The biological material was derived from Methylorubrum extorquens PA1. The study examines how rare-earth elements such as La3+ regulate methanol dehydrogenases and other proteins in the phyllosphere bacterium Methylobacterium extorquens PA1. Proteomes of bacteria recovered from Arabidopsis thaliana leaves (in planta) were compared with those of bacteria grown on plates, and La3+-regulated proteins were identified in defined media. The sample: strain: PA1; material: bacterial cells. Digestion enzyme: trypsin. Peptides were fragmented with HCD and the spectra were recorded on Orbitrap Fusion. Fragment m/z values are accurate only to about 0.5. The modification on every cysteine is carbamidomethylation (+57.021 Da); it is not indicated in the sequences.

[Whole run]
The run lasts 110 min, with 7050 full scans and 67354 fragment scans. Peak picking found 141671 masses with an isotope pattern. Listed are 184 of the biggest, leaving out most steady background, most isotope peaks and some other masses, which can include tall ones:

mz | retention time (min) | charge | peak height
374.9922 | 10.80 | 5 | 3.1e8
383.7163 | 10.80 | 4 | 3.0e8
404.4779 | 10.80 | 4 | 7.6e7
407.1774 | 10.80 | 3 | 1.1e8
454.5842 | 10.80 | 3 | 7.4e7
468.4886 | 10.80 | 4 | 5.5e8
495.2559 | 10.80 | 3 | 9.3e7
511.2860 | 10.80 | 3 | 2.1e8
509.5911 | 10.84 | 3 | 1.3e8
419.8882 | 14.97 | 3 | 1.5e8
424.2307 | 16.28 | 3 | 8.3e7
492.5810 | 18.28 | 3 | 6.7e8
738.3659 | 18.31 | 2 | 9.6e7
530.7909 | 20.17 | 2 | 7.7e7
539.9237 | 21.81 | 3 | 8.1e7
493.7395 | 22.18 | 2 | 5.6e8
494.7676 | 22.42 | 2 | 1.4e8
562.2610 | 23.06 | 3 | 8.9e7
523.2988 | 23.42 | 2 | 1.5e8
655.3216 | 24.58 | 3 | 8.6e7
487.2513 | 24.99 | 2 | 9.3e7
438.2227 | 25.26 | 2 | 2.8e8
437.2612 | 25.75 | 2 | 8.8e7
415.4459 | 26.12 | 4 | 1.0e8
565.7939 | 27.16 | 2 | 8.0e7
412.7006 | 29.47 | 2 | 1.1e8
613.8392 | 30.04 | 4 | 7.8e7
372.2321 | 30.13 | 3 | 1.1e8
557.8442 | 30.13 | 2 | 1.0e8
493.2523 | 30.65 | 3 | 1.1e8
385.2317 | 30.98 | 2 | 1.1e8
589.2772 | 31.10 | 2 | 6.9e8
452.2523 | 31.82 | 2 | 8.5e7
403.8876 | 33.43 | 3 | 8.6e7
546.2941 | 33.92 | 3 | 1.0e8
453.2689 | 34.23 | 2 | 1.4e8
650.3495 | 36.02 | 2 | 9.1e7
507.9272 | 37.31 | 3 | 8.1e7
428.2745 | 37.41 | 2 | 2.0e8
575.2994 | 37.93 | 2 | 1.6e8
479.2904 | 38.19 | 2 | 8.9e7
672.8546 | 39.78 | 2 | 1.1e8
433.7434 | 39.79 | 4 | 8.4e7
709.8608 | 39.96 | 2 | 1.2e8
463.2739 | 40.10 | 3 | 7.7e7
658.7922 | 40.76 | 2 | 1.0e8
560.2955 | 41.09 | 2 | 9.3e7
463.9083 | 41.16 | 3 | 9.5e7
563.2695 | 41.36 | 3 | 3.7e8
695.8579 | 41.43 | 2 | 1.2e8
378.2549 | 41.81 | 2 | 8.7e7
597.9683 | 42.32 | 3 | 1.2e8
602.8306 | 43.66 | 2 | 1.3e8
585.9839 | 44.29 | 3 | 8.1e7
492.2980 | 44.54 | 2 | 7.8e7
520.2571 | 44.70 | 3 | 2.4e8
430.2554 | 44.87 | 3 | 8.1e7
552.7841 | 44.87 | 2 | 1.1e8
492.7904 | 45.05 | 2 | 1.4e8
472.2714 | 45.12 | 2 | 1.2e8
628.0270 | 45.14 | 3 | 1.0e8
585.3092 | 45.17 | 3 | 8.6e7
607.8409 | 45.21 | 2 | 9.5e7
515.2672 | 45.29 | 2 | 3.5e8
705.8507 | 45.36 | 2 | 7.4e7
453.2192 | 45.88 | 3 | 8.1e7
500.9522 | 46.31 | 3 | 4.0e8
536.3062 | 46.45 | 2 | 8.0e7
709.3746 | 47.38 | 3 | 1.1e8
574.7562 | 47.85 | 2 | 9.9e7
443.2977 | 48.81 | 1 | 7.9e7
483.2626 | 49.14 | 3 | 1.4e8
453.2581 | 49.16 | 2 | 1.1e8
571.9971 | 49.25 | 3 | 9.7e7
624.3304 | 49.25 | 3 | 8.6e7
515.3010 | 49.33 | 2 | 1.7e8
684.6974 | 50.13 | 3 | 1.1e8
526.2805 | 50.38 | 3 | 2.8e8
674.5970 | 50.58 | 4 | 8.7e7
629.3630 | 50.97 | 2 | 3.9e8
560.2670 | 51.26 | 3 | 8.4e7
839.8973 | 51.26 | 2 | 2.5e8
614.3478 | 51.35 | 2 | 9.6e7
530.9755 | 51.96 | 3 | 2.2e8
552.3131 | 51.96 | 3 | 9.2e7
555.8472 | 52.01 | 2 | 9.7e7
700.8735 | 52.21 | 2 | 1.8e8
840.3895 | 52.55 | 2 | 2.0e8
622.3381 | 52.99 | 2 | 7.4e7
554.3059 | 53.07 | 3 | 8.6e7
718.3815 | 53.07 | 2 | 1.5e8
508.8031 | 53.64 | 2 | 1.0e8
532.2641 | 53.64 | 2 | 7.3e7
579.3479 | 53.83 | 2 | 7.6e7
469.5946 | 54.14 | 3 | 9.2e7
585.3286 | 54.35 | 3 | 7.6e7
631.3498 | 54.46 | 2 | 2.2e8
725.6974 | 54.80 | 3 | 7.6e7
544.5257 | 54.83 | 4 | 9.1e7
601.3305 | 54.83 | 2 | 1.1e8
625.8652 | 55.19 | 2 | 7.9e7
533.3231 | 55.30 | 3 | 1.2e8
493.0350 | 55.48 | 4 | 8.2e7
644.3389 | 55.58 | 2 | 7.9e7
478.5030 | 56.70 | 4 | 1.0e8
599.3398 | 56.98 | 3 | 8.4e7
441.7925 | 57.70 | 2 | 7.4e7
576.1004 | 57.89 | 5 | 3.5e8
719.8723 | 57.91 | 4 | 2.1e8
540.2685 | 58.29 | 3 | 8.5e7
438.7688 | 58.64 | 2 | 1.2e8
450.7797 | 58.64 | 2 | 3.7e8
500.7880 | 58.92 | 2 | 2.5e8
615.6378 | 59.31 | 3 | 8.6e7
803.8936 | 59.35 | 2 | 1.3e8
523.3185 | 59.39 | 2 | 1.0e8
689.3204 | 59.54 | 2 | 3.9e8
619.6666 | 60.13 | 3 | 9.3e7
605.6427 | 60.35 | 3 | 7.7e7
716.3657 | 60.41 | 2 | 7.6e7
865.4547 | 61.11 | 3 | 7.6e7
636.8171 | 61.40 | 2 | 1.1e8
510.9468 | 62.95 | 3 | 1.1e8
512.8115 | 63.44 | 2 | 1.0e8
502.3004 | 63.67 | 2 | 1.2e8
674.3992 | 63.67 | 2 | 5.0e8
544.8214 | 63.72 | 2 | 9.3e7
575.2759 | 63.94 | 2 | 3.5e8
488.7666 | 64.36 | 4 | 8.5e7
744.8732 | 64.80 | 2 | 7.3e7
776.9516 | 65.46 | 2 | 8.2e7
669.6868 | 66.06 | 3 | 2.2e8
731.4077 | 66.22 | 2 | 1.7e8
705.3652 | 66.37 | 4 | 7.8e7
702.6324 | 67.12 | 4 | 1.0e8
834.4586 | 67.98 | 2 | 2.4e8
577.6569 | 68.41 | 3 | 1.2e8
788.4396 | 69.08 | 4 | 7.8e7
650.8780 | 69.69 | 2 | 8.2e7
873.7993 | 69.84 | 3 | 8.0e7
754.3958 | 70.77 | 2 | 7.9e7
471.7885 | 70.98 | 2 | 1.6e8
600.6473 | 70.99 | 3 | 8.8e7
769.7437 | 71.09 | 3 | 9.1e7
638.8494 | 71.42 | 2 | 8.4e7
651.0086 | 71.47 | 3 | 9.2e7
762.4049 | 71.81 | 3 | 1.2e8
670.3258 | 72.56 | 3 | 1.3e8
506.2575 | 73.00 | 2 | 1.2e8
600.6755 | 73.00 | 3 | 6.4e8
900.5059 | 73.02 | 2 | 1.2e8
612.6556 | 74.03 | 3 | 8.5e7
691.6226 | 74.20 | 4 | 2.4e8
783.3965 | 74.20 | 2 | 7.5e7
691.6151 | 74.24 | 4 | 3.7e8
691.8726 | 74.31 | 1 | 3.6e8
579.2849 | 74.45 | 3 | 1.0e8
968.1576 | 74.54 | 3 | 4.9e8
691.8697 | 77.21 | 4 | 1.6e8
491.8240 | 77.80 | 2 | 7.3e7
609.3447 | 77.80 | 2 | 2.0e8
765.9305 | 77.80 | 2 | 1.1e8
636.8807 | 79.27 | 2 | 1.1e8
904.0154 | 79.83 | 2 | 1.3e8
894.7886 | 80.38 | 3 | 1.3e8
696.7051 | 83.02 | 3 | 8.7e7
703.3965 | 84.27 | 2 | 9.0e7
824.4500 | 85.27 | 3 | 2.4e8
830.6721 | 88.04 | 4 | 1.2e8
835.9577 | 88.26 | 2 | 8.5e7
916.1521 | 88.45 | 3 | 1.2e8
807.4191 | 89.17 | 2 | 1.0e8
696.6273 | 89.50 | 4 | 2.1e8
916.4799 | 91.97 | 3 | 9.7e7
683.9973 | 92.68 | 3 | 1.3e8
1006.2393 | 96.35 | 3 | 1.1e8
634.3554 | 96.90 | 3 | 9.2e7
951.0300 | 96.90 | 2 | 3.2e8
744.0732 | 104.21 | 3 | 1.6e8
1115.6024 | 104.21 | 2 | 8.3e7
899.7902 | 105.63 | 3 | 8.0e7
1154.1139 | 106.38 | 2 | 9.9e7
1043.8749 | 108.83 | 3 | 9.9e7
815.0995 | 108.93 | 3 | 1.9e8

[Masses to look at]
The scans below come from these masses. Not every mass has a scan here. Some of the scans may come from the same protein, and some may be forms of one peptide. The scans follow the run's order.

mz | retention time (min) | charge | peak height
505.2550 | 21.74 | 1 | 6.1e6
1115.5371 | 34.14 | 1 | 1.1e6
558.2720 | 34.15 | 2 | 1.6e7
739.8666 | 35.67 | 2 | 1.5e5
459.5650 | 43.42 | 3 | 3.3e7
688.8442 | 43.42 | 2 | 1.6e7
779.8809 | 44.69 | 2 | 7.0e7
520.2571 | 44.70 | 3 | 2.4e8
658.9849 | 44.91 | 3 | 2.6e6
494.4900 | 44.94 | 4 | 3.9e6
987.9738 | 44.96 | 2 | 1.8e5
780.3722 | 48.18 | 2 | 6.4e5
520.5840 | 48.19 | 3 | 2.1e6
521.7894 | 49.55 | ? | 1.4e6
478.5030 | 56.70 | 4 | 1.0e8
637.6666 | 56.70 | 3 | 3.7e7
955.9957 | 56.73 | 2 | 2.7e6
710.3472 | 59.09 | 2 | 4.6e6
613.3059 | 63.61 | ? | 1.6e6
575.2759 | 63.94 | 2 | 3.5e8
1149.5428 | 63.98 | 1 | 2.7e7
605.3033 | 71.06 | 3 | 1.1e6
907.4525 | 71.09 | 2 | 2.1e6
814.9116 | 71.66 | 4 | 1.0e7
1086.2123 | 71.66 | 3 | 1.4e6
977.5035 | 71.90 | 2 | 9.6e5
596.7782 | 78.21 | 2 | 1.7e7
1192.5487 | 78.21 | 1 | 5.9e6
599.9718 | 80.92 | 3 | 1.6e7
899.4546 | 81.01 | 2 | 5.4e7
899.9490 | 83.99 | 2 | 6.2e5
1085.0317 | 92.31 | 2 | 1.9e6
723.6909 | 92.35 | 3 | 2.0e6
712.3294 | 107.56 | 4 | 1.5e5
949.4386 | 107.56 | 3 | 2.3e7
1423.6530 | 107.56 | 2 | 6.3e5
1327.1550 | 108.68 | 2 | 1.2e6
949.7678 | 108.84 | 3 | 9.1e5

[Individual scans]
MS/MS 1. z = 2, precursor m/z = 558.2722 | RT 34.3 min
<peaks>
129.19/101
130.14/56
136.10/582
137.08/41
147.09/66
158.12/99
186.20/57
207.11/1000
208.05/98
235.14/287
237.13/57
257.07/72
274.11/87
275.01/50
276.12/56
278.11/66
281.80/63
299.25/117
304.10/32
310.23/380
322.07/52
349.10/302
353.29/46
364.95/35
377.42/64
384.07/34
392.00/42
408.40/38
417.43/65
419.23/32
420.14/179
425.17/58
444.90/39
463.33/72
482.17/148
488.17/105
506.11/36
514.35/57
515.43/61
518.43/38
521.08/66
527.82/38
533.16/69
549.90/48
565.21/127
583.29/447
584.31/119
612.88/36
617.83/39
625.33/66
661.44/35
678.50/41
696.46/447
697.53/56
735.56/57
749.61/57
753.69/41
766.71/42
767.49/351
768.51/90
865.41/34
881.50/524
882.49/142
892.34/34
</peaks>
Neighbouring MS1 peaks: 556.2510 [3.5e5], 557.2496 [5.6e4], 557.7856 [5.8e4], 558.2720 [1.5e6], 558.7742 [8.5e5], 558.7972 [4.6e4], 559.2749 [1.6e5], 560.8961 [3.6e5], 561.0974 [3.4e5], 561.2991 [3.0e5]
Fragment assignments:
y1-H2O: 129.19
immonium Y: 136.10
y1: 147.09
a2: 207.11
b2: 235.14
y2: 310.23
b3: 349.10
b4: 420.14
y3: 425.17
y4: 482.17
b5: 533.16
y5-H2O: 565.21
y5: 583.29
y5 13C: 584.31
y6-H2O: 678.50
y6: 696.46
y6 13C: 697.53
y7: 767.49
y7 13C: 768.51
y8: 881.50
y8 13C: 882.49
Putative peptide: AYNAITGDYK - confident, 99%
From: Methanol dehydrogenase, alpha subunit (mxaF, A0A1P8QPB7, Methylorubrum extorquens)

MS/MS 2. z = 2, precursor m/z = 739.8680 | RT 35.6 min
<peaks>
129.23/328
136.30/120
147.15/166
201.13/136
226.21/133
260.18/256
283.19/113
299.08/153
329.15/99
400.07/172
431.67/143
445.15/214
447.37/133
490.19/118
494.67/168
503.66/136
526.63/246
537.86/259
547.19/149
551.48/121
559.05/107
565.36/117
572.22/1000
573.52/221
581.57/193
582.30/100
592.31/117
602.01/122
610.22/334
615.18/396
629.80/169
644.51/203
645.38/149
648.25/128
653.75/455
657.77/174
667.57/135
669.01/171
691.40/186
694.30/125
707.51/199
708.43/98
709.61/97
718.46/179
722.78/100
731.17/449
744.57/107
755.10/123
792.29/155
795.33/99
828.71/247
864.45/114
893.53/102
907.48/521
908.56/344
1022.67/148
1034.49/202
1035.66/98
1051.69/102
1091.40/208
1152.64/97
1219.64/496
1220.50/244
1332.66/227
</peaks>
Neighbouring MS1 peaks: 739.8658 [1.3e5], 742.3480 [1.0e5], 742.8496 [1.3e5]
Fragment assignments:
y1-H2O: 129.23
immonium Y: 136.30
y1: 147.15
y2: 260.18
b3: 329.15
y4: 445.15
b5: 572.22
b11(2+): 610.22
y6: 615.18
y11(2+): 653.75
precursor-H2O(2+): 731.17
y7: 744.57
b7: 864.45
y8: 907.48
y8 13C: 908.56
y9: 1022.67
b9: 1034.49
b9 13C: 1035.66
b10: 1091.40
b11: 1219.64
b11 13C: 1220.50
b12: 1332.66
Putative peptide: GDRQN(+0.98)YEGLGQIK - probable, 90%; alternatively GDRQ(+0.98)NYEGLGQIK - unlikely, 5%
From: Methanol dehydrogenase, alpha subunit (mxaF, A0A1P8QPB7, Methylorubrum extorquens)

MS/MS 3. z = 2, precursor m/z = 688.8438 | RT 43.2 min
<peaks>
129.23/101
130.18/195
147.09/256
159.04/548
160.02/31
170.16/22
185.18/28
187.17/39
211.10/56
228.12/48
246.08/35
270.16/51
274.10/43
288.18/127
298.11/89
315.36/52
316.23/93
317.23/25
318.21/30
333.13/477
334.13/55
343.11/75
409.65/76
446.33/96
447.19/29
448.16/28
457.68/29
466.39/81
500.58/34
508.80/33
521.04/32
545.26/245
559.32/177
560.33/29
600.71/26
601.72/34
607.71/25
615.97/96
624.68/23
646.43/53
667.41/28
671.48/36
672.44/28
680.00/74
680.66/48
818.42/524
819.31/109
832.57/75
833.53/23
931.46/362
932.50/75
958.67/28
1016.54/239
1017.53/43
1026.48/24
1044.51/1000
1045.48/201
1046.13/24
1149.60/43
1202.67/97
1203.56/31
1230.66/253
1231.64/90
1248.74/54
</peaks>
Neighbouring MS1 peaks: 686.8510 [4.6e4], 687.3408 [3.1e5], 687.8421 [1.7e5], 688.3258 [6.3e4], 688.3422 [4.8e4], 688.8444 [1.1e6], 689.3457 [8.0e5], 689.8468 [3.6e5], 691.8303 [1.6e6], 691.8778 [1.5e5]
Fragment assignments:
y1-H2O: 129.23
y1-NH3: 130.18
y1: 147.09
immonium W: 159.04
b2-NH3: 211.10
b2: 228.12
y2-NH3: 316.23
y2: 333.13
b3: 343.11
y3: 446.33
y3 13C: 447.19
b9(2+): 466.39
b5: 545.26
y4: 559.32
y4 13C: 560.33
b11(2+): 615.97
b6: 646.43
precursor-H2O(2+): 680.00
b8: 818.42
b8 13C: 819.31
y7: 832.57
y7 13C: 833.53
b9: 931.46
b9 13C: 932.50
y9-H2O or a10: 1016.54
b10-H2O: 1026.48
b10: 1044.51
b10 13C: 1045.48
y10: 1149.60
a11: 1202.67
b11: 1230.66
b11 13C: 1231.64
Putative peptide: ARDSDTGDLLWK - confident, 99%
From: Methanol dehydrogenase, alpha subunit (mxaF, A0A1P8QPB7, Methylorubrum extorquens)

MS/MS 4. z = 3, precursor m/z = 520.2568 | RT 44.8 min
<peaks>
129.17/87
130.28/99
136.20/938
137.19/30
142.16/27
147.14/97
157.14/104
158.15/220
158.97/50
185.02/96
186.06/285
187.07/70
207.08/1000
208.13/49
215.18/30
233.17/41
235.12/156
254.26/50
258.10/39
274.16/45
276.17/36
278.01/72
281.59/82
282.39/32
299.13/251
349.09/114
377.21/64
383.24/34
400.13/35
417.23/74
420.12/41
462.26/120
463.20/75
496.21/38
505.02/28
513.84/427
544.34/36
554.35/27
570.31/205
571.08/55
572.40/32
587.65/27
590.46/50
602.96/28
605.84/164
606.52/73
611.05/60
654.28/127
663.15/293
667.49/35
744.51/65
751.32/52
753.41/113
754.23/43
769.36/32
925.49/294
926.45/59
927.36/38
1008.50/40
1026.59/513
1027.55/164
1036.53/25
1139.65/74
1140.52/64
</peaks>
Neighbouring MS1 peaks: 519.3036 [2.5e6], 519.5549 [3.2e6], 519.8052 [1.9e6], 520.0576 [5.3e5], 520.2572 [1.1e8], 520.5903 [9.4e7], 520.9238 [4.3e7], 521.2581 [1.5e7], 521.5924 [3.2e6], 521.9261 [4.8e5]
Against scan 1, this peptide measures about 443.22 Da heavier. The peaks in common include scan 1's b2, b3, b4 and y1. Shifted by that mass: scan 1's y2 to 753.41 (y5 here), y4 to 925.49 (y7 here), y5 to 1026.59 (y8 here), y6 to 1139.65 (y9 here).
Fragment assignments:
y1-H2O: 129.17
immonium Y: 136.20
y1: 147.14
a2: 207.08
b2: 235.12
y2: 276.17
b3: 349.09
y5(2+): 377.21
b4: 420.12
y3: 462.26
y8(2+): 513.84
y9(2+): 570.31
y4-H2O: 572.40
y4: 590.46
y10(2+): 605.84
y11(2+): 663.15
y12(2+): 744.51
y5: 753.41
y5 13C: 754.23
y7: 925.49
y7 13C: 926.45
y8-H2O: 1008.50
y8: 1026.59
y8 13C: 1027.55
y9: 1139.65
y9 13C: 1140.52
Putative peptide: AYNAITGDYKWEK - confident, 99%
From: Methanol dehydrogenase, alpha subunit (mxaF, A0A1P8QPB7, Methylorubrum extorquens)

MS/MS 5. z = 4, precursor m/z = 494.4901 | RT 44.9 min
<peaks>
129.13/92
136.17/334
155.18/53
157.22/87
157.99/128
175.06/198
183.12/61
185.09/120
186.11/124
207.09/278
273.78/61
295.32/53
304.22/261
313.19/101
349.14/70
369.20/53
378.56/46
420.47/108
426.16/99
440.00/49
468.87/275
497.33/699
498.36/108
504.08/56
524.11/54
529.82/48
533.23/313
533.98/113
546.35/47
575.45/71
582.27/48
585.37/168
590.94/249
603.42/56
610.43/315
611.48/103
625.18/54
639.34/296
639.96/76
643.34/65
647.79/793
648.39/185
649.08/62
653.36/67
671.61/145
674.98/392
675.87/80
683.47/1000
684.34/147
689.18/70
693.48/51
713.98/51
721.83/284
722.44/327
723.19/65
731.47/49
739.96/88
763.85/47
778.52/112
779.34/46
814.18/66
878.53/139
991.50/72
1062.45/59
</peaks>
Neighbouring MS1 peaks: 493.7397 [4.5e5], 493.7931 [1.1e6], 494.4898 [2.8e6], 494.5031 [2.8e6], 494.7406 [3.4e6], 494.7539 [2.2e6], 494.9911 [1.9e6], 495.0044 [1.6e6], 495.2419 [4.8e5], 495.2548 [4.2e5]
Relative to scan 4, this peptide measures about 416.18 Da heavier. The peaks in common include that scan's b3. Moved by the same mass, divided by the ion's charge: that scan's y3 to 878.53 (y6 here), y5(2+) to 585.37 (y8(2+) here), y8(2+) to 721.83 (y11(2+) here), y9(2+) to 778.52 (y12(2+) here), y10(2+) to 814.18 (y13(2+) here).
Fragment assignments:
immonium Y: 136.17
y1-H2O: 157.22
y1: 175.06
a2: 207.09
y2: 304.22
b3: 349.14
b5: 533.23
y4-NH3: 546.35
y8(2+): 585.37
y10(2+): 671.61
y11(2+): 721.83
y12(2+): 778.52
y13(2+): 814.18
y6: 878.53
Putative peptide: AYNAITGDYKWEKMER - confident, 99%
From: Methanol dehydrogenase, alpha subunit (mxaF, A0A1P8QPB7, Methylorubrum extorquens)

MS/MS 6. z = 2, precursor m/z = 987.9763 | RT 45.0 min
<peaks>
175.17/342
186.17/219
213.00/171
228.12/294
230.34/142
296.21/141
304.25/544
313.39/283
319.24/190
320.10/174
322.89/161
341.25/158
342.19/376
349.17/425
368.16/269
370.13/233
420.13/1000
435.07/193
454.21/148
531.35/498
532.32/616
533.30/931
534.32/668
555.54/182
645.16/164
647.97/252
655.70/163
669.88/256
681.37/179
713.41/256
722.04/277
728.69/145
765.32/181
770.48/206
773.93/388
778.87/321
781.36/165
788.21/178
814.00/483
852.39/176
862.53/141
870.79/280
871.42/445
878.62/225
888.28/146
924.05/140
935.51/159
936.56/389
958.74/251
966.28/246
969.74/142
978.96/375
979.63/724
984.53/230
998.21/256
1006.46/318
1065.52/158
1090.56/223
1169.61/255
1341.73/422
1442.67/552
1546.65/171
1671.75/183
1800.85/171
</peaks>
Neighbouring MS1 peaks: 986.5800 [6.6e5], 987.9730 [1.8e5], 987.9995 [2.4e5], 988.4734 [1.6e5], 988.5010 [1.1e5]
The same neutral mass as scan 5, at another charge and at about the same time. Recurring here: that scan's b3, b5, y1, y2, y6, y11(2+), y12(2+) and y13(2+).
Fragment assignments:
y1: 175.17
y2: 304.25
b3: 349.17
b4: 420.13
b5: 533.30
y11(2+): 722.04
y12(2+): 778.87
y13(2+): 814.00
y14(2+): 871.42
y6: 878.62
precursor-H2O(2+): 978.96
y7: 1006.46
y8: 1169.61
y10: 1341.73
y11: 1442.67
b14: 1671.75
b15: 1800.85
Putative peptide: AYNAITGDYKWEKMER - confident, 99%
From: Methanol dehydrogenase, alpha subunit (mxaF, A0A1P8QPB7, Methylorubrum extorquens)

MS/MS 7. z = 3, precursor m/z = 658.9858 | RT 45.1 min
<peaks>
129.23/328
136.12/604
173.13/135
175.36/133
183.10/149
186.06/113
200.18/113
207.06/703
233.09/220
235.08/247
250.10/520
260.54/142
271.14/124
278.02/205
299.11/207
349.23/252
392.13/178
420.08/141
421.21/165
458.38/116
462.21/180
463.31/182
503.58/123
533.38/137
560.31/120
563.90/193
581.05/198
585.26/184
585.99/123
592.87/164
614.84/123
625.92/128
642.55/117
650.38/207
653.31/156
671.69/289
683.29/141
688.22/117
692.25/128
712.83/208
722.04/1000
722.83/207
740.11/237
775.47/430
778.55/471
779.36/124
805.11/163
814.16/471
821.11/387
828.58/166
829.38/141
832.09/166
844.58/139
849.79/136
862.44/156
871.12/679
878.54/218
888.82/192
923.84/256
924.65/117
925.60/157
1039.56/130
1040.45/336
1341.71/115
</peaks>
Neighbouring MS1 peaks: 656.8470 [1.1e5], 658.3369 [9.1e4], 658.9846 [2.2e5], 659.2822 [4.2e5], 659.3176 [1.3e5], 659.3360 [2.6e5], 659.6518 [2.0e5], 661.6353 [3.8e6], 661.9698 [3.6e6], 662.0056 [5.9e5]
Same neutral mass as scan 6, in a different charge state and at about the same time. Recurring here: scan 6's b4, b5, y6, y10, y11(2+), y12(2+), y13(2+) and y14(2+).
Fragment assignments:
immonium Y: 136.12
y1 or b3(2+): 175.36
a2: 207.06
b2: 235.08
b3: 349.23
b4: 420.08
b5: 533.38
y8(2+): 585.26
b11(2+): 642.55
precursor-H2O(3+): 653.31
y10(2+): 671.69
y5: 692.25
y11(2+): 722.04
y12(2+): 778.55
y13-H2O(2+): 805.11
y13(2+): 814.16
y14(2+): 871.12
y6: 878.54
y10: 1341.71
Putative peptide: AYNAITGDYKWEKMER - confident, 99%
From: Methanol dehydrogenase, alpha subunit (mxaF, A0A1P8QPB7, Methylorubrum extorquens)

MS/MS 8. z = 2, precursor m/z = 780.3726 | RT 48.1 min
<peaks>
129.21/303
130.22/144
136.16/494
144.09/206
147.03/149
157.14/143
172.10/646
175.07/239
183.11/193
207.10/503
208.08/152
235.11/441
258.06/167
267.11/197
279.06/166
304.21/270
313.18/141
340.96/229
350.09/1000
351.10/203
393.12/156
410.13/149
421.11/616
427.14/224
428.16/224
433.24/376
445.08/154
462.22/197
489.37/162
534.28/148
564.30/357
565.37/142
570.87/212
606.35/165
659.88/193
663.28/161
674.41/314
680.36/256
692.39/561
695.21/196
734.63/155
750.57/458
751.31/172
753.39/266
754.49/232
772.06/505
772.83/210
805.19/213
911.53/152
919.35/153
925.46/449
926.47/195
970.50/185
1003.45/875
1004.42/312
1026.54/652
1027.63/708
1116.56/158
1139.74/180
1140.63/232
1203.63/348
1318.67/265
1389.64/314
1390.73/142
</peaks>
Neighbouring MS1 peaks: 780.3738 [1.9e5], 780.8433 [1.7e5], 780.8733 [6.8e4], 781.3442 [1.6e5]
Relative to scan 4, this peptide measures about 0.98 Da heavier. The peaks in common include scan 4's b2, y1, y3, y5, y7, y8 and y11(2+).
Fragment assignments:
immonium Y: 136.16
y1: 147.03
a2: 207.10
b2: 235.11
y2-H2O: 258.06
b3: 350.09
b3 13C: 351.10
a4: 393.12
b4: 421.11
y3: 462.22
b5: 534.28
y11(2+): 663.28
b7-H2O: 674.41
b7: 692.39
y5: 753.39
y7: 925.46
y7 13C: 926.47
b9: 970.50
y8: 1026.54
Putative peptide: AYN(+0.98)AITGDYKWEK - confident, 99%
From: Methanol dehydrogenase, alpha subunit (mxaF, A0A1P8QPB7, Methylorubrum extorquens)

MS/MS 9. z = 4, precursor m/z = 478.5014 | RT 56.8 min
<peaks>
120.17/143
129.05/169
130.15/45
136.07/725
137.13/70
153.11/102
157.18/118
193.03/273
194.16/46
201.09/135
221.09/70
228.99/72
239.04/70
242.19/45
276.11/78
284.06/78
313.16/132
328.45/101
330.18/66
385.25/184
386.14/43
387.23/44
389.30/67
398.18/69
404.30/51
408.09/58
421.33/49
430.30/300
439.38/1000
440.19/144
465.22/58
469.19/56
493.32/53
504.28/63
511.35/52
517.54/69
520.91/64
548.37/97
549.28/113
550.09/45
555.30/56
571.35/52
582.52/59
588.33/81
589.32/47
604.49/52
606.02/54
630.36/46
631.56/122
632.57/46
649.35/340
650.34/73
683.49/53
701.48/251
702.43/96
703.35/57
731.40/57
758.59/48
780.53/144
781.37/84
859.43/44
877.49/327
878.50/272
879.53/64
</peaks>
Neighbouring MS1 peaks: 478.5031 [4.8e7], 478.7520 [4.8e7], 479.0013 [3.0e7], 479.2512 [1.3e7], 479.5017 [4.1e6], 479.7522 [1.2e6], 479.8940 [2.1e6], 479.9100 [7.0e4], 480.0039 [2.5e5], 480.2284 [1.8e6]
Fragment assignments:
immonium F: 120.17
immonium Y: 136.07
y3: 385.25
y3 13C: 386.14
b3: 389.30
y7(2+): 439.38
y8(2+): 520.91
y4: 548.37
y9(2+): 549.28
y10(2+): 606.02
b6: 630.36
y5: 649.35
y5 13C: 650.34
b7-H2O: 683.49
b7: 701.48
b7 13C: 702.43
y6: 780.53
y6 13C: 781.37
y7-H2O: 859.43
y7: 877.49
Putative peptide: FKIPSGAIGYPMTYTHK - confident, 99%
From: Methanol dehydrogenase, alpha subunit (mxaF, A0A1P8QPB7, Methylorubrum extorquens)

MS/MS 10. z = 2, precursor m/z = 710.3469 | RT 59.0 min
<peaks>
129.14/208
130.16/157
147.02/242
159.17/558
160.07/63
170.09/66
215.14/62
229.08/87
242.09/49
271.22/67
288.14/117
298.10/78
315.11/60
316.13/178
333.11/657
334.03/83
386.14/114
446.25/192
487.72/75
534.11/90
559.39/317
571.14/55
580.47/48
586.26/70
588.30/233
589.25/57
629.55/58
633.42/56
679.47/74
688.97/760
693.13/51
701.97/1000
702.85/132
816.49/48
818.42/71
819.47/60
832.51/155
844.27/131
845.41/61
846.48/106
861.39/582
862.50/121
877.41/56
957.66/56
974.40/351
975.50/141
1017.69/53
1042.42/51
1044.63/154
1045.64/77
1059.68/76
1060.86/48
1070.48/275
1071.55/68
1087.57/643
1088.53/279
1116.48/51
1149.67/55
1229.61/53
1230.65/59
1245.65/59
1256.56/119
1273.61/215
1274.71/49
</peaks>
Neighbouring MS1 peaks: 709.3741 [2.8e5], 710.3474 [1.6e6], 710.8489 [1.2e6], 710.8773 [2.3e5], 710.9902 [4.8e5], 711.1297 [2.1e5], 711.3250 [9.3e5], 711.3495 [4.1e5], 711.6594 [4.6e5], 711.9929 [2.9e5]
Relative to scan 3, this peptide measures about 43.01 Da heavier. Shared peaks include scan 3's y1, y2, y3, y4, y7 and y10. Shifted by that mass: that scan's b2 to 271.22, b3 to 386.14, b5 to 588.30, b8 to 861.39, b9 to 974.40.
Fragment assignments:
y1-H2O: 129.14
y1: 147.02
immonium W: 159.17
b2: 271.22
y2-H2O: 315.11
y2-NH3: 316.13
y2: 333.11
b3: 386.14
y3: 446.25
b9(2+): 487.72
y4: 559.39
b5-NH3: 571.14
b5: 588.30
b5 13C: 589.25
y7: 832.51
b8-NH3: 844.27
b8-NH3 13C: 845.41
b8: 861.39
b8 13C: 862.50
b9: 974.40
b9 13C: 975.50
b10-NH3: 1070.48
b10-NH3 13C: 1071.55
b10: 1087.57
b10 13C: 1088.53
y10: 1149.67
a11: 1245.65
b11-NH3: 1256.56
b11: 1273.61
b11 13C: 1274.71
Putative peptide: (+43.01)-ARDSDTGDLLWK - possible, 60%; alternatively none of these - possible, 40%
From: Methanol dehydrogenase, alpha subunit (mxaF, A0A1P8QPB7, Methylorubrum extorquens), if the peptide is right

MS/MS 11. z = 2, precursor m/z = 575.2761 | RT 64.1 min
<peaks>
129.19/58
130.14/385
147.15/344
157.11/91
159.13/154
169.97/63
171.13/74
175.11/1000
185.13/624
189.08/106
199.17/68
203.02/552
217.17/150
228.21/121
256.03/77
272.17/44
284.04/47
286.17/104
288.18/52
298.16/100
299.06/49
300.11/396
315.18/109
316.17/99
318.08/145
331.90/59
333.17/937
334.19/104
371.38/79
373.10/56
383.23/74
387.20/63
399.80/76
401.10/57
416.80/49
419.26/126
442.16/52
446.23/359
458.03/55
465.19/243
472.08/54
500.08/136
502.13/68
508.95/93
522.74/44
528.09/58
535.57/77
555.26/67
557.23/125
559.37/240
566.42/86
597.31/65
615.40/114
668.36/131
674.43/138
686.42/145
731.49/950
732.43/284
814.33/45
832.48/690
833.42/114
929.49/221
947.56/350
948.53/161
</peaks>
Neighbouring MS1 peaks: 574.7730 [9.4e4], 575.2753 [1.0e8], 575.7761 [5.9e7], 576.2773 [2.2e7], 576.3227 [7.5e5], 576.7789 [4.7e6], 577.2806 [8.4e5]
Relative to scan 3, this peptide measures about 227.14 Da lighter. Recurring here: scan 3's y1, y2, y3, y4 and y7. Shifted by that mass: scan 3's b5 to 318.08 (b3 here), b6 to 419.26 (b4 here).
Fragment assignments:
y1-H2O: 129.19
y1-NH3: 130.14
y1: 147.15
immonium W: 159.13
a2: 175.11
b2-H2O: 185.13
b2: 203.02
b3-H2O: 300.11
y2-H2O: 315.18
b3: 318.08
y2: 333.17
b4-H2O: 401.10
y7(2+): 416.80
b4: 419.26
y3: 446.23
y9-H2O(2+): 508.95
y4: 559.37
precursor-H2O(2+): 566.42
y5: 674.43
y6: 731.49
y6 13C: 732.43
y7: 832.48
y7 13C: 833.42
y8-H2O: 929.49
y8: 947.56
y8 13C: 948.53
Putative peptide: DSDTGDLLWK - confident, 99%
From: Methanol dehydrogenase, alpha subunit (mxaF, A0A1P8QPB7, Methylorubrum extorquens)

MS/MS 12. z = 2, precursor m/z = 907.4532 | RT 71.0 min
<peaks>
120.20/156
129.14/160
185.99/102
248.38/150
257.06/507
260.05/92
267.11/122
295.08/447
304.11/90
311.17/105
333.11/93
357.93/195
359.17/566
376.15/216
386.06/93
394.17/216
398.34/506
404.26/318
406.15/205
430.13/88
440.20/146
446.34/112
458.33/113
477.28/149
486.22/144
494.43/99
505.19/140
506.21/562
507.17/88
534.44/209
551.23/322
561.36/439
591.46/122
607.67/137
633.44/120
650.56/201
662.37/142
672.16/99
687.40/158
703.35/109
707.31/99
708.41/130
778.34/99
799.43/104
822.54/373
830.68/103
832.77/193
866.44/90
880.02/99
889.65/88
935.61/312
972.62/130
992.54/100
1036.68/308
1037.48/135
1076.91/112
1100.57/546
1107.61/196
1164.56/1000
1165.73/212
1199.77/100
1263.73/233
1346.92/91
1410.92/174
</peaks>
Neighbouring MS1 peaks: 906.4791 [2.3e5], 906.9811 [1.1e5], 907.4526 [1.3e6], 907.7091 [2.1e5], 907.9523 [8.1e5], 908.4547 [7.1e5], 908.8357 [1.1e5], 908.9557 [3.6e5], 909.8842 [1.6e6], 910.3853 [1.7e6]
Fragment assignments:
immonium F: 120.20
b2: 129.14
b3: 257.06
a4: 376.15
b4-H2O: 386.06
y4: 398.34
b4: 404.26
b5-NH3: 534.44
b5: 551.23
y5: 561.36
b6-NH3: 633.44
b6: 650.56
b7: 707.31
y6: 708.41
b8: 778.34
y7: 822.54
y8: 935.61
b10: 992.54
y9: 1036.68
y9 13C: 1037.48
y10: 1107.61
y11: 1164.56
y11 13C: 1165.73
y12: 1263.73
y13: 1410.92
Putative peptide: AGQFFVGATLNM(+15.99)YPGPK - confident, 99%
From: Methanol dehydrogenase, alpha subunit (mxaF, A0A1P8QPB7, Methylorubrum extorquens)

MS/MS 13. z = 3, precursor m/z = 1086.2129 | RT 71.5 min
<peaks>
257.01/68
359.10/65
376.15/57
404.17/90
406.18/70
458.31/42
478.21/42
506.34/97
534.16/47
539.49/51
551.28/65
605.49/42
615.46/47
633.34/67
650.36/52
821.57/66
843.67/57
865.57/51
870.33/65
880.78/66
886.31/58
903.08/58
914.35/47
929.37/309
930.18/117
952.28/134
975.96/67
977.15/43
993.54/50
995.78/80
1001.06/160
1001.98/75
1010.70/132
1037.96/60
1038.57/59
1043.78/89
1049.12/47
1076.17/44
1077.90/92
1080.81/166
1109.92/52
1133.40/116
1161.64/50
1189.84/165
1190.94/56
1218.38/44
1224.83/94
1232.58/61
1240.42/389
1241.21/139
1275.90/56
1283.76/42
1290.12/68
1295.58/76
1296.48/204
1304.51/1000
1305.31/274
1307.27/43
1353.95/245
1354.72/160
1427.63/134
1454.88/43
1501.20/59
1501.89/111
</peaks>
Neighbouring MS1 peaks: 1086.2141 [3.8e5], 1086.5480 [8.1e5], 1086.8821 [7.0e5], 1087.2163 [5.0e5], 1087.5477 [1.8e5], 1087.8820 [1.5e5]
Compared with scan 12, the neutral mass is about 1442.73 Da heavier. Shared peaks include scan 12's b3, b4, b5 and b6.
Fragment assignments:
b3: 257.01
b4: 404.17
b5-NH3: 534.16
b5: 551.28
y6: 615.46
b6-NH3: 633.34
b6: 650.36
y17(2+): 929.37
y26(3+): 952.28
y27(3+): 1001.06
y18(2+): 1010.70
y28(3+): 1043.78
y19(2+): 1076.17
y20(2+): 1133.40
y21(2+): 1189.84
y22(2+): 1240.42
y23(2+): 1275.90
y24(2+): 1304.51
y25(2+): 1353.95
y26(2+): 1427.63
Putative peptide: AGQFFVGATLNMYPGPKGDRQNYEGLGQIK - probable, 90%
From: Methanol dehydrogenase, alpha subunit (mxaF, A0A1P8QPB7, Methylorubrum extorquens)

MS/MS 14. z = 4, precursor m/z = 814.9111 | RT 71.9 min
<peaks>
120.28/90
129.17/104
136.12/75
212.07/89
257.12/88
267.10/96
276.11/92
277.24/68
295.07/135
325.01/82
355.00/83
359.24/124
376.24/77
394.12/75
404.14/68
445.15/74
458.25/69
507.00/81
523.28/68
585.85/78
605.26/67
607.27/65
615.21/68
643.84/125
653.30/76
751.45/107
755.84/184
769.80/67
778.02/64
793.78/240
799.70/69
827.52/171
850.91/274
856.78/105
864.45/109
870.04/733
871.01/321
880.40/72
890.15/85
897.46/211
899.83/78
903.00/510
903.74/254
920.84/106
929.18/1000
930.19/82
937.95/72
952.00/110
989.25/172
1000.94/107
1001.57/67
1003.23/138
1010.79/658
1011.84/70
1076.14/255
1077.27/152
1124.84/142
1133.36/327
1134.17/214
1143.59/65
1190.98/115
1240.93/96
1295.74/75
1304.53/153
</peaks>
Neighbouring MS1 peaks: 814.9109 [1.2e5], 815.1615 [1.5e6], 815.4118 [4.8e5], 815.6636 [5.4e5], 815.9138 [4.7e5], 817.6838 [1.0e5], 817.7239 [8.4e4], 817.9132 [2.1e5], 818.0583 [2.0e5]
The same neutral mass as scan 13, in a different charge state and at about the same time. Shared peaks include that scan's y6, y17(2+), y18(2+), y19(2+), y20(2+), y24(2+), y26(3+) and y27(3+).
Fragment assignments:
immonium F: 120.28
immonium Y: 136.12
b3: 257.12
a4: 376.24
b4: 404.14
y4: 445.15
a5: 523.28
y6: 615.21
y11(2+): 653.30
y20(3+): 755.84
b15(2+): 778.02
y21(3+): 793.78
y23(3+): 850.91
y24(3+): 870.04
y16(2+): 880.40
y25(3+): 903.00
y17(2+): 929.18
y26(3+): 952.00
y27(3+): 1000.94
y18-H2O(2+): 1001.57
y18(2+): 1010.79
y19(2+): 1076.14
y20(2+): 1133.36
y24(2+): 1304.53
Putative peptide: AGQFFVGATLNMYPGPKGDRQNYEGLGQIK - confident, 99%
From: Methanol dehydrogenase, alpha subunit (mxaF, A0A1P8QPB7, Methylorubrum extorquens)

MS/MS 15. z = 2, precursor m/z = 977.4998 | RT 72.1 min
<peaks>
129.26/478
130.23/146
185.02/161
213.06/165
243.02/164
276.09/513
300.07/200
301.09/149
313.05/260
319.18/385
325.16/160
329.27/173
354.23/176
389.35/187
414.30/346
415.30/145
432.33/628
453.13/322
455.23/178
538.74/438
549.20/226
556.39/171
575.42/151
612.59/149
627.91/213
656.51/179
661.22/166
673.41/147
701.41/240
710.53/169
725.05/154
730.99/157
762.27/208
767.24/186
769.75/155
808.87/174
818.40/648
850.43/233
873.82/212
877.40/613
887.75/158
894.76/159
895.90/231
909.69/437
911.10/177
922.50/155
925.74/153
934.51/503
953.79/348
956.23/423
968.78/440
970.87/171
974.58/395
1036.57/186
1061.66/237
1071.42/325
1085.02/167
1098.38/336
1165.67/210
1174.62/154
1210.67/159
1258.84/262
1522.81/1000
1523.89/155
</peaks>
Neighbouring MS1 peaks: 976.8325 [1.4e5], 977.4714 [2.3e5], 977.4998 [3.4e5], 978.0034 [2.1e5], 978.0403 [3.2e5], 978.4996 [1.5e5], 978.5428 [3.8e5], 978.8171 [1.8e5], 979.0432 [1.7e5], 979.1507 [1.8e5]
Fragment assignments:
y1-H2O: 129.26
b2: 319.18
b3-H2O: 414.30
b3: 432.33
y9(2+): 549.20
b6-NH3: 656.51
b6: 673.41
y14(2+) or y6-H2O: 762.27
y15(2+): 818.40
y7: 877.40
precursor-H2O(2+): 968.78
b11: 1174.62
y10: 1210.67
y14: 1522.81
y14 13C: 1523.89
Putative peptide: (+43.01)-FKIPSGAIGYPMTYTHK - unlikely, 30%; alternatively FK(+43.01)IPSGAIGYPMTYTHK - unlikely, 5%; alternatively none of these - likely, 65%
From: Methanol dehydrogenase, alpha subunit (mxaF, A0A1P8QPB7, Methylorubrum extorquens), if the peptide is right

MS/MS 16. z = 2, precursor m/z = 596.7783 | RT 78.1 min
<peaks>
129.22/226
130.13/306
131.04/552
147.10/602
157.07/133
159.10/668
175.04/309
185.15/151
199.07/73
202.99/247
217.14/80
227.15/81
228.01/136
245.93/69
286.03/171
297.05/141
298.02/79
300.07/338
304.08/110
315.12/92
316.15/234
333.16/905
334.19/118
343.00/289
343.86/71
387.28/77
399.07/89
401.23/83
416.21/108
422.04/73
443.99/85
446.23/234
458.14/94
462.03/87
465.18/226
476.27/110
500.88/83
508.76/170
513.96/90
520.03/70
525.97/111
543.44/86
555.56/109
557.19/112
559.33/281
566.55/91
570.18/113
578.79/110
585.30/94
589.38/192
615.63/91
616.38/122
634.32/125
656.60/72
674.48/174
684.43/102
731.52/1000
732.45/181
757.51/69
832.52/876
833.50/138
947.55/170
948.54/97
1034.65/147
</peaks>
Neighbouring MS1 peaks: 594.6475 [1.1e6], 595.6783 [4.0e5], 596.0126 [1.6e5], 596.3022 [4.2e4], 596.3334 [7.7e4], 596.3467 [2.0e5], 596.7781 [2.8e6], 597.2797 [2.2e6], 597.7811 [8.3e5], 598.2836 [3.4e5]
Against scan 11, the neutral mass is about 43.00 Da heavier. Shared peaks include scan 11's y1, y3, y4, y5, y6, y7 and y8. Shifted by that mass: scan 11's b2 to 245.93, b4 to 462.03.
Fragment assignments:
y1-H2O: 129.22
y1-NH3: 130.13
a1: 131.04
y1: 147.10
b2-H2O: 228.01
b2: 245.93
y2-NH3: 316.15
y2 or a3: 333.16
b3-H2O: 343.00
y3: 446.23
b4: 462.03
y4: 559.33
b6-H2O: 616.38
b6: 634.32
y5-H2O: 656.60
y5: 674.48
y6: 731.52
y6 13C: 732.45
y7: 832.52
y7 13C: 833.50
y8: 947.55
y8 13C: 948.54
y9: 1034.65
Putative peptide: (+43.01)-DSDTGDLLWK - probable, 90%
From: Methanol dehydrogenase, alpha subunit (mxaF, A0A1P8QPB7, Methylorubrum extorquens)

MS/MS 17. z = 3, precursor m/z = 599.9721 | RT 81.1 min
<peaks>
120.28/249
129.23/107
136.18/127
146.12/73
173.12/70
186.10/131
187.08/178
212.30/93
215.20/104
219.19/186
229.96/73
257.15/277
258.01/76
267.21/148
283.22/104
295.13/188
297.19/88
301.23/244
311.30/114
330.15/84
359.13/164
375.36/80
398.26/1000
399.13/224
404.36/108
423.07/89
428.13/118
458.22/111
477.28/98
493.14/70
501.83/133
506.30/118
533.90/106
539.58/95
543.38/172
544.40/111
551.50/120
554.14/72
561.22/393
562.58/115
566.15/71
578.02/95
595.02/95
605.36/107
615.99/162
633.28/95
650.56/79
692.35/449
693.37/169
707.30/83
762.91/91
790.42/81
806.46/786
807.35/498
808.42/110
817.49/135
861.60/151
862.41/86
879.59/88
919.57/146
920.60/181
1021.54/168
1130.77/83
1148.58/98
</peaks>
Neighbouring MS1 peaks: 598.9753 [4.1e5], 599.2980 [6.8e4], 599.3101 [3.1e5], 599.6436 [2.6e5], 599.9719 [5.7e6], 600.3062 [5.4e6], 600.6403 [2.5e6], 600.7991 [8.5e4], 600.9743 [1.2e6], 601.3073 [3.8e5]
Against scan 12, this peptide measures about 16.00 Da lighter. Recurring here: that scan's b3, b7, y4 and y5. Moved by the same mass: scan 12's y6 to 692.35, y7 to 806.46, y8 to 919.57, y11 to 1148.58.
Fragment assignments:
immonium Y: 136.18
b3: 257.15
y3-H2O: 283.22
y3: 301.23
y4: 398.26
y4 13C: 399.13
b11(2+): 554.14
y5: 561.22
b6-NH3: 633.28
y6: 692.35
y6 13C: 693.37
b7: 707.30
y7: 806.46
y7 13C: 807.35
b16-H2O(2+): 817.49
b9: 879.59
y8: 919.57
y11: 1148.58
Putative peptide: AGQFFVGATLNMYPGPK - confident, 98%
From: Methanol dehydrogenase, alpha subunit (mxaF, A0A1P8QPB7, Methylorubrum extorquens)

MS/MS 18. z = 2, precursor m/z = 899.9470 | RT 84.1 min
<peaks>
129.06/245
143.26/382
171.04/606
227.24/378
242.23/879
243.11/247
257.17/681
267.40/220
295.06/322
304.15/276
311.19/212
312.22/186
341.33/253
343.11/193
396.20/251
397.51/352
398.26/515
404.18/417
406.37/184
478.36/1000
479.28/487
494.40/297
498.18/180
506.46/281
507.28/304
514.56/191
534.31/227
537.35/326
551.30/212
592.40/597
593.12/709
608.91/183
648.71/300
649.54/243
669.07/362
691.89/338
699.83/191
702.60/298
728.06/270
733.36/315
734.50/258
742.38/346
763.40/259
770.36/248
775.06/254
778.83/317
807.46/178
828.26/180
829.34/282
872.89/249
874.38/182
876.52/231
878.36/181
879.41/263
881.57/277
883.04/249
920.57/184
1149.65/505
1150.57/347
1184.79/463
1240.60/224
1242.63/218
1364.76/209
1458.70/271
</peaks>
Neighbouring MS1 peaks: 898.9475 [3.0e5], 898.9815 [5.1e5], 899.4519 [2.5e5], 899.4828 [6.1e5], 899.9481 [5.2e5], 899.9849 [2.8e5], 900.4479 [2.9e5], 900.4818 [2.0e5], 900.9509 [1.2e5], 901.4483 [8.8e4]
Against scan 17, the neutral mass is about 0.98 Da heavier. Shared peaks include that scan's b3, b9 and y4.
Fragment assignments:
b2: 129.06
b3: 257.17
y4: 398.26
b4: 404.18
b5-NH3: 534.31
b5: 551.30
y7: 807.46
b9: 879.41
y8: 920.57
y11: 1149.65
y11 13C: 1150.57
Putative peptide: AGQFFVGATLN(+0.98)MYPGPK - probable, 95%
From: Methanol dehydrogenase, alpha subunit (mxaF, A0A1P8QPB7, Methylorubrum extorquens)

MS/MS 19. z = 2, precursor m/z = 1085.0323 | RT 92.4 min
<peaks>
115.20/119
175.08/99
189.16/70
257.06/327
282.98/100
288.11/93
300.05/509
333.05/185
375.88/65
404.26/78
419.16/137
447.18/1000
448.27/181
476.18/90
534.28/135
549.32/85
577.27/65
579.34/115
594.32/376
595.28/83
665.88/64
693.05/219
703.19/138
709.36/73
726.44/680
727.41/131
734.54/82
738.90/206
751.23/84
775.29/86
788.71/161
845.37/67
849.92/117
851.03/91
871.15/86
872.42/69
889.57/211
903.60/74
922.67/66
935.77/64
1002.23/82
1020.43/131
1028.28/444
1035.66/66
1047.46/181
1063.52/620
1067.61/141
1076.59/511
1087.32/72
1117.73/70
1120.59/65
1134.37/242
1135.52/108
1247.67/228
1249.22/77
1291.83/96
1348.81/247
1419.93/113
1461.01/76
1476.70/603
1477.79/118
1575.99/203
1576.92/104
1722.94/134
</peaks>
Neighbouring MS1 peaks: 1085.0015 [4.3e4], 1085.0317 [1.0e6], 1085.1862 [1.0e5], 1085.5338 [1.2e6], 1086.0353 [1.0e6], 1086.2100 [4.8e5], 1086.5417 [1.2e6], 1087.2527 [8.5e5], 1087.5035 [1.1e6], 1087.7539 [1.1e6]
Fragment assignments:
b1: 115.20
y1: 175.08
b3-NH3: 282.98
b3: 300.05
a4: 419.16
b4: 447.18
b4 13C: 448.27
b5-NH3: 577.27
b5: 594.32
b5 13C: 595.28
y12-H2O(2+): 665.88
y7-NH3: 709.36
y7: 726.44
y7 13C: 727.41
y14(2+): 738.90
y15(2+): 788.71
y8-NH3: 872.42
y8: 889.57
b9: 922.67
y17(2+): 935.77
y9: 1020.43
y19(2+): 1028.28
b10: 1035.66
y10-NH3: 1117.73
y10: 1134.37
y10 13C: 1135.52
y11: 1247.67
y12: 1348.81
y13: 1419.93
y14: 1476.70
y14 13C: 1477.79
y15: 1575.99
y15 13C: 1576.92
y16: 1722.94
Putative peptide: (+43.01)-AGQFFVGATLNMYPGPKGDR - probable, 85%; alternatively none of these - unlikely, 15%
From: Methanol dehydrogenase, alpha subunit (mxaF, A0A1P8QPB7, Methylorubrum extorquens)

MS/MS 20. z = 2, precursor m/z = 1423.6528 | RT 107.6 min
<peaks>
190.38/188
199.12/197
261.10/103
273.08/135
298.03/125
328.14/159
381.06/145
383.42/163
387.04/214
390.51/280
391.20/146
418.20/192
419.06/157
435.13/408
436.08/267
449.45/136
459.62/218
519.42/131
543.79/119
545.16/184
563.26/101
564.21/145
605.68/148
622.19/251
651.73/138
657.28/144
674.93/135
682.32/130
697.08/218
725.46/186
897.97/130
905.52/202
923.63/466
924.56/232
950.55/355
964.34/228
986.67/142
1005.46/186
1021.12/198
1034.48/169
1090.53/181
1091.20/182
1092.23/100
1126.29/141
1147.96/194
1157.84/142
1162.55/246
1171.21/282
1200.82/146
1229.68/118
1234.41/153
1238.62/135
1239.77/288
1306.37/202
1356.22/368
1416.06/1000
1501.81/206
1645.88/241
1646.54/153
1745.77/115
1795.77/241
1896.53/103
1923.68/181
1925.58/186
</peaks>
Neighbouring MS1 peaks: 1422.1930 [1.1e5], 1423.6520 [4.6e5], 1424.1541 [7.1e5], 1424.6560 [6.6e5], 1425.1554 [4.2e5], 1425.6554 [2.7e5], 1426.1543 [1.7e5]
Fragment assignments:
b3: 390.51
y3: 435.13
b4-H2O: 519.42
b6: 725.46
b14(2+): 897.97
y7-H2O: 905.52
y7: 923.63
y9: 1238.62
Putative peptide: ELFFMGINHICMDWEPFMLPYR - probable, 90%
From: Methanol dehydrogenase, alpha subunit (mxaF, A0A1P8QPB7, Methylorubrum extorquens)

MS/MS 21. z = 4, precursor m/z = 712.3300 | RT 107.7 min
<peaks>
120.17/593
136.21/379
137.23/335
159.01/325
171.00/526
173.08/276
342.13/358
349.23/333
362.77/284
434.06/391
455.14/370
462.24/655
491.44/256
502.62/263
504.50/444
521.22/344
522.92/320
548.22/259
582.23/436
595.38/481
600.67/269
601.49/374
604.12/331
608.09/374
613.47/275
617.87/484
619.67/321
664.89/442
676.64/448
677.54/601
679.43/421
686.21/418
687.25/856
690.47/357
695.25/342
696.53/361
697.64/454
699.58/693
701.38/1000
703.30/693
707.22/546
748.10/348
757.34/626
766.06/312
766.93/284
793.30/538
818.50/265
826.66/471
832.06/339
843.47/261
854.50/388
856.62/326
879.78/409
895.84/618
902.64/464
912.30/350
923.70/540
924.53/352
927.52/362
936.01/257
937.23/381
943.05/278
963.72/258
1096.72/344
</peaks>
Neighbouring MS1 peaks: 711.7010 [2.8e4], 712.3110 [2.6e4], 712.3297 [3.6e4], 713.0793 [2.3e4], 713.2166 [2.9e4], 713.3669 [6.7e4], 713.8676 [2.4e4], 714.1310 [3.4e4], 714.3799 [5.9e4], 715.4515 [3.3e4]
Fragment assignments:
immonium F: 120.17
immonium Y: 136.21
immonium W: 159.01
y4: 548.22
y5: 679.43
y6: 826.66
y13(2+): 879.78
y7: 923.70
y7 13C: 924.53
Putative peptide: ELFFMGINHICMDWEPFMLPYR - probable, 90%
From: Methanol dehydrogenase, alpha subunit (mxaF, A0A1P8QPB7, Methylorubrum extorquens)

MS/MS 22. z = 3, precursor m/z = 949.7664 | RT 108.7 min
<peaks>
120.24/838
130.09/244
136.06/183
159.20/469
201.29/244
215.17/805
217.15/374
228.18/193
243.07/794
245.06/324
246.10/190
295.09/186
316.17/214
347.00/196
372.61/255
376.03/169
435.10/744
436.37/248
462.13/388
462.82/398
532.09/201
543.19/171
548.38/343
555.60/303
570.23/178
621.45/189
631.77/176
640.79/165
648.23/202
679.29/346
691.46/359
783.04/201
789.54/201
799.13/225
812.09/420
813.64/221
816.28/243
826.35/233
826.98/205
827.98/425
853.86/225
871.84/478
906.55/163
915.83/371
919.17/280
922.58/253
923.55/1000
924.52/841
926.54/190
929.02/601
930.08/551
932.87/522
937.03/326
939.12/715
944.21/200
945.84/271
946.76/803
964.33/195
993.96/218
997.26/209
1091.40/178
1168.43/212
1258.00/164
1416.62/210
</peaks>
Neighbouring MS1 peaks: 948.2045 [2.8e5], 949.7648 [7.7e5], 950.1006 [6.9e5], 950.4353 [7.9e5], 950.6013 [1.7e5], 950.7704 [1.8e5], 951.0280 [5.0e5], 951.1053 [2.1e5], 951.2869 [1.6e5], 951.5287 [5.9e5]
Compared with scan 21, the neutral mass is about 0.99 Da heavier. Recurring here: that scan's y4, y5, y6 and y7.
Fragment assignments:
immonium F: 120.24
immonium Y: 136.06
immonium W: 159.20
a2: 215.17
b2: 243.07
y3: 435.10
y7(2+): 462.13
y4: 548.38
y5: 679.29
y6: 826.35
y7: 923.55
Putative peptide: ELFFMGIN(+0.98)HICMDWEPFMLPYR - likely, 70%; alternatively none of these - unlikely, 30%
From: Methanol dehydrogenase, alpha subunit (mxaF, A0A1P8QPB7, Methylorubrum extorquens), if the peptide is right

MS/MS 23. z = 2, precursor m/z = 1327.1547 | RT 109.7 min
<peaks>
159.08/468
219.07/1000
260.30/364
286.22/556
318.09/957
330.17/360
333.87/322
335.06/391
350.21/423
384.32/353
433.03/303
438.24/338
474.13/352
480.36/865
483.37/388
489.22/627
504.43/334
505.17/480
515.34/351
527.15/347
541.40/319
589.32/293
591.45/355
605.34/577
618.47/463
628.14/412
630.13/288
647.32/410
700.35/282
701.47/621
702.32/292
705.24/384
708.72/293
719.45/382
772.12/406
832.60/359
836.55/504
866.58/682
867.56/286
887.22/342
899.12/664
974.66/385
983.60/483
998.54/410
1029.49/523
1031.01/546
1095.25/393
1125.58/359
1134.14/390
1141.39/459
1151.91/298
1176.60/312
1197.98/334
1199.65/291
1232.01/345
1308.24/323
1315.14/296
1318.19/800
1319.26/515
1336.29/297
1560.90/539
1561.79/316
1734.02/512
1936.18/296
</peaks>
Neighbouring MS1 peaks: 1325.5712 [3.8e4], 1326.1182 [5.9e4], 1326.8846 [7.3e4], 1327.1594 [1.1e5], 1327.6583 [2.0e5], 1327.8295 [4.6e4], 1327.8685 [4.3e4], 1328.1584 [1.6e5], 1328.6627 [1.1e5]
Fragment assignments:
immonium W: 159.08
b2: 219.07
y2: 260.30
b3: 318.09
y4: 480.36
b4: 504.43
b6: 618.47
b7-H2O: 701.47
b7-H2O 13C: 702.32
y6: 708.72
b7: 719.45
y8: 866.58
y8 13C: 867.56
y9: 1029.49
y10: 1176.60
precursor-H2O(2+): 1318.19
y14: 1560.90
y14 13C: 1561.79
Putative peptide: FAVWGGTMATAGDLVFYGTLDGYLK - confident, 99%
From: Methanol dehydrogenase, alpha subunit (mxaF, A0A1P8QPB7, Methylorubrum extorquens)

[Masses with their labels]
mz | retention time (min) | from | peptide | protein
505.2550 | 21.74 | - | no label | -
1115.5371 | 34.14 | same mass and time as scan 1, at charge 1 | AYNAITGDYK | mxaF
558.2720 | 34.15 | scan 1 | AYNAITGDYK | mxaF
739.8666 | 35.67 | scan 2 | GDRQN(+0.98)YEGLGQIK (site uncertain) | mxaF
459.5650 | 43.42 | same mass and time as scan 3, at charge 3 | ARDSDTGDLLWK | mxaF
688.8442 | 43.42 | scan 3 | ARDSDTGDLLWK | mxaF
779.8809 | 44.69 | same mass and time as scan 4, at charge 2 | AYNAITGDYKWEK | mxaF
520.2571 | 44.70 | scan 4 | AYNAITGDYKWEK | mxaF
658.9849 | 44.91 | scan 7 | AYNAITGDYKWEKMER | mxaF
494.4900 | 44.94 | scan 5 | AYNAITGDYKWEKMER | mxaF
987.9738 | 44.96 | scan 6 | AYNAITGDYKWEKMER | mxaF
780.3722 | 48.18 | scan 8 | AYN(+0.98)AITGDYKWEK | mxaF
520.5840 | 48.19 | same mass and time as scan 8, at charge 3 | AYN(+0.98)AITGDYKWEK | mxaF
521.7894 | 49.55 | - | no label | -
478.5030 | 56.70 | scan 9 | FKIPSGAIGYPMTYTHK | mxaF
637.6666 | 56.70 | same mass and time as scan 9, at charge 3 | FKIPSGAIGYPMTYTHK | mxaF
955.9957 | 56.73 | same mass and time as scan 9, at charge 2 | FKIPSGAIGYPMTYTHK | mxaF
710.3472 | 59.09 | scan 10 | (+43.01)-ARDSDTGDLLWK (uncertain) | mxaF, if the peptide is right
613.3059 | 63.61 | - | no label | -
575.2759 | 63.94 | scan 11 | DSDTGDLLWK | mxaF
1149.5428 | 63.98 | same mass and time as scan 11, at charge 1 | DSDTGDLLWK | mxaF
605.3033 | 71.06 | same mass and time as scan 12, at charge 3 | AGQFFVGATLNM(+15.99)YPGPK | mxaF
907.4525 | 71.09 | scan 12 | AGQFFVGATLNM(+15.99)YPGPK | mxaF
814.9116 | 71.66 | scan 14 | AGQFFVGATLNMYPGPKGDRQNYEGLGQIK | mxaF
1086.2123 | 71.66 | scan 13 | AGQFFVGATLNMYPGPKGDRQNYEGLGQIK | mxaF
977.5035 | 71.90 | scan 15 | (+43.01)-FKIPSGAIGYPMTYTHK (only a guess) | mxaF, if the peptide is right
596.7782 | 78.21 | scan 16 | (+43.01)-DSDTGDLLWK | mxaF
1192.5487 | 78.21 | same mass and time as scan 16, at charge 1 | (+43.01)-DSDTGDLLWK | mxaF
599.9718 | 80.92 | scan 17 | AGQFFVGATLNMYPGPK | mxaF
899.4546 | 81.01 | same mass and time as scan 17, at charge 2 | AGQFFVGATLNMYPGPK | mxaF
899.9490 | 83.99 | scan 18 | AGQFFVGATLN(+0.98)MYPGPK | mxaF
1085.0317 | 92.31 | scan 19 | (+43.01)-AGQFFVGATLNMYPGPKGDR | mxaF
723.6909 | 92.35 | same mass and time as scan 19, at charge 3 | (+43.01)-AGQFFVGATLNMYPGPKGDR | mxaF
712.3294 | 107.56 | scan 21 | ELFFMGINHICMDWEPFMLPYR | mxaF
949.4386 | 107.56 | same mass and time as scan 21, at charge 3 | ELFFMGINHICMDWEPFMLPYR | mxaF
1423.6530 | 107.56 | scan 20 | ELFFMGINHICMDWEPFMLPYR | mxaF
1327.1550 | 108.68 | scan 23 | FAVWGGTMATAGDLVFYGTLDGYLK | mxaF
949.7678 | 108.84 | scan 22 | ELFFMGIN(+0.98)HICMDWEPFMLPYR (uncertain) | mxaF, if the peptide is right

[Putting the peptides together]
- Scans 1, 2, 3, 4, 5, 6, 7, 8, 9, 11, 12, 13, 14, 16, 17, 18, 19, 20, 21 and 23: 12 peptides of Methanol dehydrogenase, alpha subunit (mxaF, A0A1P8QPB7, Methylorubrum extorquens). These scans cover residues 432-553 of its 626 residues. Scans 10, 15 and 22 may belong here too.